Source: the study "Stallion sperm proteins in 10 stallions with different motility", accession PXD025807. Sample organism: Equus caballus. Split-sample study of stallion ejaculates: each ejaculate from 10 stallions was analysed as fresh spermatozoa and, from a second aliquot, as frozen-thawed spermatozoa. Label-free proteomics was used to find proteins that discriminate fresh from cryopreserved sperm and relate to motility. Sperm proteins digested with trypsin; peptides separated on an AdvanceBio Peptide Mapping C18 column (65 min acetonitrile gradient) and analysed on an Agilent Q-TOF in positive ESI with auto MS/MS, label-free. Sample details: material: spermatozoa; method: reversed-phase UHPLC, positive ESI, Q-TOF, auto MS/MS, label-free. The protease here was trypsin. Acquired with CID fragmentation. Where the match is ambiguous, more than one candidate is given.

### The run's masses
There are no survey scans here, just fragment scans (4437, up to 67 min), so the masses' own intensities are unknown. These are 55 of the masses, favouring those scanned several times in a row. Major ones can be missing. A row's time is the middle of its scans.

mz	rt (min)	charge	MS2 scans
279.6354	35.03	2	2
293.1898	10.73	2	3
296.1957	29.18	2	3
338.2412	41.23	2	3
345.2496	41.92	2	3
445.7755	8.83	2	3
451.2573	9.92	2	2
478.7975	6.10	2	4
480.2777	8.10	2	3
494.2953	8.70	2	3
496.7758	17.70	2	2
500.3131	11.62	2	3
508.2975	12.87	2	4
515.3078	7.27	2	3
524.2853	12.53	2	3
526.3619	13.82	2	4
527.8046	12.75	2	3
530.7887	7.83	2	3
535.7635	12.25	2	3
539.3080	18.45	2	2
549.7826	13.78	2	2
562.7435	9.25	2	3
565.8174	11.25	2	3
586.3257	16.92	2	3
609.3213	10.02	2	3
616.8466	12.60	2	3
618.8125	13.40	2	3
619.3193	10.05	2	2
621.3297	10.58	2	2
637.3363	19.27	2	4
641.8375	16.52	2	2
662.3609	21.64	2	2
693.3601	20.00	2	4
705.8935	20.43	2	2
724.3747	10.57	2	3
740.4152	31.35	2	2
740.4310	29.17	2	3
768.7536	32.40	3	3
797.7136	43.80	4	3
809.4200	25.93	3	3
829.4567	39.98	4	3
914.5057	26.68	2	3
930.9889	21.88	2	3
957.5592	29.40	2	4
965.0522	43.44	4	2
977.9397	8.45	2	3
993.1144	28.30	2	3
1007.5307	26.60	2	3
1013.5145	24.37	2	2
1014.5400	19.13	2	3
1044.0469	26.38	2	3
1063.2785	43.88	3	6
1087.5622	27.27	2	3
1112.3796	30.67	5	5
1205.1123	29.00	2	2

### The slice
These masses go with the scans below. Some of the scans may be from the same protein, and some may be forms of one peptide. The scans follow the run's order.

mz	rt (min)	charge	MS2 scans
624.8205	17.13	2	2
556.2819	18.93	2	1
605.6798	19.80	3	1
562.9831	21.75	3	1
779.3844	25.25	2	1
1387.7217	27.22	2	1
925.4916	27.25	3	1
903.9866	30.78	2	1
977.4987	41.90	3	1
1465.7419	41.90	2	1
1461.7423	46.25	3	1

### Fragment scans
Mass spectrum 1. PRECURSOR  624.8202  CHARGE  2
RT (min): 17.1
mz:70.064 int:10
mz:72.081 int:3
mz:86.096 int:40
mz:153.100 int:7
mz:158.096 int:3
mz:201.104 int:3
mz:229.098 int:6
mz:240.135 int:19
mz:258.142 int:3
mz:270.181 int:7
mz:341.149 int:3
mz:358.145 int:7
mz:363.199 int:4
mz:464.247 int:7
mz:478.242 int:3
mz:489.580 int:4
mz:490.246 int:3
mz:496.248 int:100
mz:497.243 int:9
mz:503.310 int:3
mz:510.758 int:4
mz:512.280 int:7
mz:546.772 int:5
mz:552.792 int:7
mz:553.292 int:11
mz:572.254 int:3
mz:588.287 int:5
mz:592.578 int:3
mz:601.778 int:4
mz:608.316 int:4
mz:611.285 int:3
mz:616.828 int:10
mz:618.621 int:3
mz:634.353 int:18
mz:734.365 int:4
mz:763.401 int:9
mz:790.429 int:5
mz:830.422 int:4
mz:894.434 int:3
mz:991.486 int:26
What each peak is:
- 363.199: y3
- 464.247: y4
- 634.353: y6
- 763.401: y7
- 894.434: y8
- 991.486: y9
- 496.248: y9^2
- 552.792: y10^2
- 258.142: b3
- 240.135: b3-H2O
- 358.145: internal PME
- 70.064: imm. P
- 86.096: imm. L/I
Candidate: GSIPMEGLTTSR [very high, 99%]
Protein: Stabilizer of axonemal microtubules 1 (SAXO1, A0A5F5PLW0)

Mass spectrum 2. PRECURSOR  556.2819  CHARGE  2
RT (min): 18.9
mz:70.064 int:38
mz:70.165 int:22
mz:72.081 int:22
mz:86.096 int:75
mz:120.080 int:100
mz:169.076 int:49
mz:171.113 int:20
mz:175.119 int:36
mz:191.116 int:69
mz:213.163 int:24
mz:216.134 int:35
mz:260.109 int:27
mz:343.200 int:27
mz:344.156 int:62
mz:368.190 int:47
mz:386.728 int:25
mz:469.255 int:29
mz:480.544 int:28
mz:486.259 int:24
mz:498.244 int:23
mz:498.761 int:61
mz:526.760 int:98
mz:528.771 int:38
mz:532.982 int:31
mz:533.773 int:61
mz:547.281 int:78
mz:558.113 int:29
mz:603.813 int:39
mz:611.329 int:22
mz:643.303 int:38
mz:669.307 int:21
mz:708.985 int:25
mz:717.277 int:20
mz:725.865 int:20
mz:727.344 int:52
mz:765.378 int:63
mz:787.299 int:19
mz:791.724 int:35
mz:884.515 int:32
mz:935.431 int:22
What each peak is:
- 175.119: y1
- 469.255: y3
- 727.344: y5
- 498.761: y7^2
- 643.303: b5
- 368.190: b3-NH3
- 547.281: precursor-H2O^2
- 86.096: imm. L/I
- 120.080: imm. F
Candidate: DRIEEFFR [high, 90%]
Protein: Zona pellucida binding protein 2 (ZPBP2, F6XUY7)

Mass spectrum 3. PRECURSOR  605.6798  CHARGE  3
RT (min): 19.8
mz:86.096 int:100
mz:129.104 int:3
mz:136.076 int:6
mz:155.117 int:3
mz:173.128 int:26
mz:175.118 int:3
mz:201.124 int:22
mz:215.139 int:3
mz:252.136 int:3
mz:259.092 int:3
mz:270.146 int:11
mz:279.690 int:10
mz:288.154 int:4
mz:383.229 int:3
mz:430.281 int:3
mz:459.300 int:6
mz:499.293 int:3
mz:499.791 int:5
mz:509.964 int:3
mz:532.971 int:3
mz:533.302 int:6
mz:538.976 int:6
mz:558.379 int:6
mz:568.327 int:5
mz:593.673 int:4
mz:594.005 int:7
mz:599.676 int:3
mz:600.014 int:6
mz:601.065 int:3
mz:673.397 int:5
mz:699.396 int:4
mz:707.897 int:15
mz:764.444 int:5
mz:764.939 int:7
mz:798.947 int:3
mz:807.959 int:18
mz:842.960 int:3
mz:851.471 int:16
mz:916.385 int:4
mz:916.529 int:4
What each peak is:
- 459.300: y4
- 558.379: y5
- 279.690: y5^2
- 673.397: y6
- 707.897: y12^2
- 764.444: y13^2
- 509.964: y13^3
- 807.959: y14^2
- 538.976: y14^3
- 851.471: y15^2
- 201.124: b2
- 288.154: b3
- 699.396: y12-NH3^2
- 798.947: y14-H2O^2
- 842.960: y15-NH3^2
- 270.146: b3-H2O
- 383.229: b4-H2O
- 173.128: a2
- 599.676: precursor-H2O^3
- 600.014: precursor-NH3^3
- 259.092: internal EE
- 86.096: imm. L/I
- 764.939: y13^2 13C
Candidate: LSSIEELKEIDVGVRK [high, 90%]
Protein: Pyruvate dehydrogenase E1 component subunit alpha (PDHA2, A0A5F5PZG6)

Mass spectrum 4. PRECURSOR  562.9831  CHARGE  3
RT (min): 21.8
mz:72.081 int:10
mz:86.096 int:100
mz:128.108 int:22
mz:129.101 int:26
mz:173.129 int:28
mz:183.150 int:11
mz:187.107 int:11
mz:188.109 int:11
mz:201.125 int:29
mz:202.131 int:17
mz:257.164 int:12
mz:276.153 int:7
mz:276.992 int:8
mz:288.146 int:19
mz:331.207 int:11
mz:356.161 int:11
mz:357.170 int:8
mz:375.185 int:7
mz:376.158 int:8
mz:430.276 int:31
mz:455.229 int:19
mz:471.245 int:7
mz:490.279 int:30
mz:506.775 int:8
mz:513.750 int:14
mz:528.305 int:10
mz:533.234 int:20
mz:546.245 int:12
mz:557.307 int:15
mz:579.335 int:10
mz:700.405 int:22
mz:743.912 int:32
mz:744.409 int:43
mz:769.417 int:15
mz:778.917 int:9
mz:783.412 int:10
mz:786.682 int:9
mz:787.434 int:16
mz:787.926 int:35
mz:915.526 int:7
Compared with scan 3, the neutral mass is about 128.09 Da lighter. The peaks in common include that scan's b2. Shifted by that mass, divided by the ion's charge: that scan's y4 to 331.207 (y3 here), y13^2 to 700.405 (y12^2 here), y14^2 to 743.912 (y13^2 here).
What each peak is:
- 331.207: y3
- 430.276: y4
- 787.434: y7
- 915.526: y8
- 579.335: y10^2
- 700.405: y12^2
- 743.912: y13^2
- 201.125: b2
- 257.164: y2-NH3
- 769.417: y7-H2O
- 778.917: y14-NH3^2
- 173.129: a2
- 557.307: precursor-NH3^3
- 72.081: imm. V
- 86.096: imm. L/I
- 744.409: y13^2 13C
Candidate: LSSIEELKEIDVGVR [very high, 99%]
Protein: Pyruvate dehydrogenase E1 component subunit alpha (PDHA2, A0A5F5PZG6)

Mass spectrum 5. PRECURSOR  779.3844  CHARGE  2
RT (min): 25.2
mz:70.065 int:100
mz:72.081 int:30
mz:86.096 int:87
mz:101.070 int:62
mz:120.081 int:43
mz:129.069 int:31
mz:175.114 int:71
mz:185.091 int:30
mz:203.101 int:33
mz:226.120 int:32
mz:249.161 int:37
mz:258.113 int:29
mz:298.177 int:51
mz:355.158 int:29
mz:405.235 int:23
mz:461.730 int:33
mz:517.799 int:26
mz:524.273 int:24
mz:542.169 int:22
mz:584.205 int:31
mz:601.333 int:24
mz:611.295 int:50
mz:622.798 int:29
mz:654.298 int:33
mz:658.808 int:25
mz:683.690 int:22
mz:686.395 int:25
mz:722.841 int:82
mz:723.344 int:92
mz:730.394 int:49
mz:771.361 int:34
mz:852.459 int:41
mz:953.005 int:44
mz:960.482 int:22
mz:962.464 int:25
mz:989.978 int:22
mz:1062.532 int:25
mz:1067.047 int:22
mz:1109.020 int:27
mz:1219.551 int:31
What each peak is:
- 611.295: y4
- 962.464: y7
- 1219.551: y9
- 722.841: y11^2
- 355.158: internal PQE
- 70.065: imm. P
- 86.096: imm. L/I
- 101.070: imm. Q
- 120.081: imm. F
- 723.344: y11^2 13C
Candidate: IPQEQGFFSYWR [high, 90%]
Protein: ADP/ATP translocase (SLC25A31, F7DPW3)

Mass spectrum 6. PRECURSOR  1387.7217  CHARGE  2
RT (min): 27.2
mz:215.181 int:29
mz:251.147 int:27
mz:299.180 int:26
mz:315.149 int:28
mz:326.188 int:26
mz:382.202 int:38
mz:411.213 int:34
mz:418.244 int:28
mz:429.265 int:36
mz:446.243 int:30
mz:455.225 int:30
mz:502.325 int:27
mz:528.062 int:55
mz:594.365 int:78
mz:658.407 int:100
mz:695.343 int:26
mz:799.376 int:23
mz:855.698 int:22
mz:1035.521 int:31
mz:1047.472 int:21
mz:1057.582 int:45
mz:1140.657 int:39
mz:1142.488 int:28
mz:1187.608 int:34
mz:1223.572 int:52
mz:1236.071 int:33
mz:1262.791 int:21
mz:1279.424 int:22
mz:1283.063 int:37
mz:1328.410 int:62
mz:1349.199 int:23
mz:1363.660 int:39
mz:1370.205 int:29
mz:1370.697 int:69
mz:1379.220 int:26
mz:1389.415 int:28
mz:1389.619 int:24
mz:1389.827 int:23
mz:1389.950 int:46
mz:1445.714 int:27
What each peak is:
- 502.325: y4
- 658.407: y6
- 1187.608: y11
- 1140.657: b11-H2O
- 1379.220: precursor-NH3^2
Candidate: VQGQLFGILTTTAQEGGHYDGVEIIK [low, 60%]; else none of these [low, 40%]
Protein: Mitochondria-eating protein (SPATA18, A0A3Q2GWW7), if the peptide is right

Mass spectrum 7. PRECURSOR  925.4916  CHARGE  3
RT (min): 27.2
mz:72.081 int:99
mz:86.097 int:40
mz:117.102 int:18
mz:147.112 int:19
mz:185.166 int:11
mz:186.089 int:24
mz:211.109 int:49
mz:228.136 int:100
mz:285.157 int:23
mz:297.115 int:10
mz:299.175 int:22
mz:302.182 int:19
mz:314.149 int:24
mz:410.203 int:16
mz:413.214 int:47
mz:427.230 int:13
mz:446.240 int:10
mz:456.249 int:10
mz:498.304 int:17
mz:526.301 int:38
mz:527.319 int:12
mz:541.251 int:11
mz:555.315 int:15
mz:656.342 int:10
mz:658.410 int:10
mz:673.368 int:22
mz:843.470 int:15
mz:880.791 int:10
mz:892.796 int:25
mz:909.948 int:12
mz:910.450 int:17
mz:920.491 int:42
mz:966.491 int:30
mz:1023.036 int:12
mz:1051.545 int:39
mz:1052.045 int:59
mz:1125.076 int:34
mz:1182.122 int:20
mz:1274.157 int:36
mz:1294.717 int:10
What each peak is:
- 147.112: y1
- 658.410: y6
- 909.948: y17^2
- 966.491: y18^2
- 1023.036: y19^2
- 1051.545: y20^2
- 1125.076: y21^2
- 1274.157: y24^2
- 228.136: b2
- 285.157: b3
- 413.214: b4
- 526.301: b5
- 673.368: b6
- 843.470: b8
- 211.109: b2-NH3
- 656.342: b6-NH3
- 498.304: a5
- 186.089: internal QG
- 314.149: internal QGQ
- 427.230: internal QGQL
- 446.240: internal GQLF
- 72.081: imm. V
- 86.097: imm. L/I
- 910.450: y17^2 13C
- 1052.045: y20^2 13C
Candidate: VQGQLFGILTTTAQEGGHYDGVEIIK [high, 90%]
Protein: Mitochondria-eating protein (SPATA18, A0A3Q2GWW7)

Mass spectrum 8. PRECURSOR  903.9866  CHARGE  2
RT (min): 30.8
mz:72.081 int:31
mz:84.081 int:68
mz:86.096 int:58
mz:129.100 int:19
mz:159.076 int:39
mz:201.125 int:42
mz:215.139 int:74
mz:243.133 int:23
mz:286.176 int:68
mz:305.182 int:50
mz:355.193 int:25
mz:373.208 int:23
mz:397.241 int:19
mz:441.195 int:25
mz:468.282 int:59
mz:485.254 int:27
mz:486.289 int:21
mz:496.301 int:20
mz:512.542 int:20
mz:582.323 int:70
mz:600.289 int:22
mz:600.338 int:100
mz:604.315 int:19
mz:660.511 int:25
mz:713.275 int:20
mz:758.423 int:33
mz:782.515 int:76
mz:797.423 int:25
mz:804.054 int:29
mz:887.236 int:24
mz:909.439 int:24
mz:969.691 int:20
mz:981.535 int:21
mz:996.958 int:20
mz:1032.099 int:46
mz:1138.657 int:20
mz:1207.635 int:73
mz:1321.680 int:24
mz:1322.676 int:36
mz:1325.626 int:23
What each peak is:
- 305.182: y3
- 981.535: y9
- 1207.635: y11
- 604.315: y11^2
- 1321.680: y12
- 215.139: b2
- 286.176: b3
- 373.208: b4
- 486.289: b5
- 600.338: b6
- 355.193: b4-H2O
- 468.282: b5-H2O
- 582.323: b6-H2O
- 159.076: internal AS
- 201.125: internal SL
- 84.081: imm. K-NH3
- 86.096: imm. L/I
- 1322.676: y12 13C
Candidate: TLASLNPESCLFIIASK [high, 90%]
Protein: Glucose-6-phosphate isomerase (GPI, A0A9L0SXU9)

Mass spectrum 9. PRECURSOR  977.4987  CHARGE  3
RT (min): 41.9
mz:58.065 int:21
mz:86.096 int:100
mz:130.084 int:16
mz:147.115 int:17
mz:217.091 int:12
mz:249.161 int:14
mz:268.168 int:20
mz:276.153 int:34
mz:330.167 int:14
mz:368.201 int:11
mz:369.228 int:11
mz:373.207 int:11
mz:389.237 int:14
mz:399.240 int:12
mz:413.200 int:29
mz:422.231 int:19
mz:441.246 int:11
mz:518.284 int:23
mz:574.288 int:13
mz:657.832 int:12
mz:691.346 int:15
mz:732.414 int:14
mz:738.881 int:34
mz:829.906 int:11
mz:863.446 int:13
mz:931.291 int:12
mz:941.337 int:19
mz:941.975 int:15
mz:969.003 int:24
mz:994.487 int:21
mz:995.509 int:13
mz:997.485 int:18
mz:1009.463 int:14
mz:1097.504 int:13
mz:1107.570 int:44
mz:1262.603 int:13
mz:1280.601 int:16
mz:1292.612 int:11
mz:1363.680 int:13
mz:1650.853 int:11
What each peak is:
- 147.115: y1
- 276.153: y2
- 389.237: y3
- 518.284: y4
- 732.414: y6
- 863.446: y7
- 994.487: y8
- 1107.570: y9
- 1650.853: y14
- 1009.463: b9
- 1280.601: b12
- 130.084: y1-NH3
- 1262.603: b12-H2O
- 249.161: a2
- 373.207: internal SLAT
- 86.096: imm. L/I
Candidate: YLDMGTTQVSLATIESILMMTLELEK [high, 90%]
Protein: LRRC37A/B like protein 1 C-terminal domain-containing protein (LOC100063851, A0A9L0T5T2)

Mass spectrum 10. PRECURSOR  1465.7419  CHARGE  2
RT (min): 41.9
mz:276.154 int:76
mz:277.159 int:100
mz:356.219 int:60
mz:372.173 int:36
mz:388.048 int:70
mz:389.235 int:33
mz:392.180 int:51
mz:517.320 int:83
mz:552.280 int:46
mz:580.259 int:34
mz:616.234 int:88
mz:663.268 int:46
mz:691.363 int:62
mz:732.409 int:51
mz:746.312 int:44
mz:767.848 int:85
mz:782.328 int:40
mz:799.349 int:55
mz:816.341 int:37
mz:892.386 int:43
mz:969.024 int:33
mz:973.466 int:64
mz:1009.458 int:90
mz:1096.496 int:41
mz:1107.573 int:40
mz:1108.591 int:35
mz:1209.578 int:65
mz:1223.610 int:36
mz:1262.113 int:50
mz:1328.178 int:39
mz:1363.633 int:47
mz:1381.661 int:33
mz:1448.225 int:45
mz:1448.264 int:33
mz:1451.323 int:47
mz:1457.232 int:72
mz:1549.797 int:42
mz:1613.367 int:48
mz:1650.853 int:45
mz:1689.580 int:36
The same neutral mass as scan 9, at another charge and at about the same time. Recurring here: that scan's b9, y2, y3, y6, y9 and y14.
What each peak is:
- 276.154: y2
- 389.235: y3
- 732.409: y6
- 1107.573: y9
- 1549.797: y13
- 1650.853: y14
- 392.180: b3
- 782.328: b7
- 1009.458: b9
- 1096.496: b10
- 1209.578: b11
- 1381.661: b13
- 663.268: b6-H2O
- 892.386: b8-H2O
- 1363.633: b13-H2O
- 1457.232: precursor-NH3^2
- 372.173: internal ELE
Candidate: YLDMGTTQVSLATIESILMMTLELEK [high, 90%]
Protein: LRRC37A/B like protein 1 C-terminal domain-containing protein (LOC100063851, A0A9L0T5T2)

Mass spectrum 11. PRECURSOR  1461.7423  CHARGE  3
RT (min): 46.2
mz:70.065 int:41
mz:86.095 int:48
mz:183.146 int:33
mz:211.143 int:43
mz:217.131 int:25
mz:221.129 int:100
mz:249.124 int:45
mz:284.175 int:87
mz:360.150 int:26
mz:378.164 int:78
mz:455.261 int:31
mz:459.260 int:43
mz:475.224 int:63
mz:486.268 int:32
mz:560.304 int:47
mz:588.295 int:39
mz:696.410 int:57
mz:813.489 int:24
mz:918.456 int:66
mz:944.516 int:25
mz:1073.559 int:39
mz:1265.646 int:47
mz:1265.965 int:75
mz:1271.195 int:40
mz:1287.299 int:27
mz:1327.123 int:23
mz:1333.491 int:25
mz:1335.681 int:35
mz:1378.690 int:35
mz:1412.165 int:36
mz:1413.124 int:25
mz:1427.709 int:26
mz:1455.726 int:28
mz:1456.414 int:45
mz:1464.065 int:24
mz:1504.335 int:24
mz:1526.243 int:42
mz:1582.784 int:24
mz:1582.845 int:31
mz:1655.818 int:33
What each peak is:
- 284.175: y2
- 1412.165: y24^2
- 1655.818: y28^2
- 249.124: b2
- 378.164: b3
- 475.224: b4
- 588.295: b5
- 1073.559: b9
- 360.150: b3-H2O
- 221.129: a2
- 560.304: a5
- 1455.726: precursor-H2O^3
- 211.143: internal PL
- 455.261: internal PLPF
- 486.268: internal PFLQ
- 696.410: internal PLPFLQ
- 70.065: imm. P
- 86.095: imm. L/I
Candidate: TFEPLPFLQFINLGC[Carbamidomethyl]N[Deamidated]LLTELSFGTFQAWHGMQFLHK [very low, 25%]; else TFEPLPFLQFINLGC[Carbamidomethyl]NLLTELSFGTFQ[Deamidated]AWHGMQFLHK [very low, 10%]; else TFEPLPFLQFINLGC[Carbamidomethyl]NLLTELSFGTFQAWHGMQ[Deamidated]FLHK [very low, 10%]; else none of these [low, 55%]
These differ only in where the modification sits.
Protein: LRRC37A/B like protein 1 C-terminal domain-containing protein (LOC100063851, A0A9L0T5T2), if the peptide is right

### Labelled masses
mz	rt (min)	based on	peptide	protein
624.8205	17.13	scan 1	GSIPMEGLTTSR	SAXO1
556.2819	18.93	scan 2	DRIEEFFR	ZPBP2
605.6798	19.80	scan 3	LSSIEELKEIDVGVRK	PDHA2
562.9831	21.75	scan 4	LSSIEELKEIDVGVR	PDHA2
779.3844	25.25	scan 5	IPQEQGFFSYWR	SLC25A31
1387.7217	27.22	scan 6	VQGQLFGILTTTAQEGGHYDGVEIIK (uncertain)	SPATA18, if the peptide is right
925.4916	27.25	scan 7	VQGQLFGILTTTAQEGGHYDGVEIIK	SPATA18
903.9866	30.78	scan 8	TLASLNPESCLFIIASK	GPI
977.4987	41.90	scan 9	YLDMGTTQVSLATIESILMMTLELEK	LRRC37A/B like protein 1 C-terminal domain-containing protein (A0A9L0T5T2)
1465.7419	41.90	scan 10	YLDMGTTQVSLATIESILMMTLELEK	LRRC37A/B like protein 1 C-terminal domain-containing protein (A0A9L0T5T2)
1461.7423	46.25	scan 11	TFEPLPFLQFINLGC[Carbamidomethyl]N[Deamidated]LLTELSFGTFQAWHGMQFLHK (only a guess)	LRRC37A/B like protein 1 C-terminal domain-containing protein (A0A9L0T5T2), if the peptide is right

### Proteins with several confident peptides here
- Scans 3 and 4: 2 peptides of Pyruvate dehydrogenase E1 component subunit alpha (PDHA2, A0A5F5PZG6). These scans cover residues 378-393 of its 439 residues.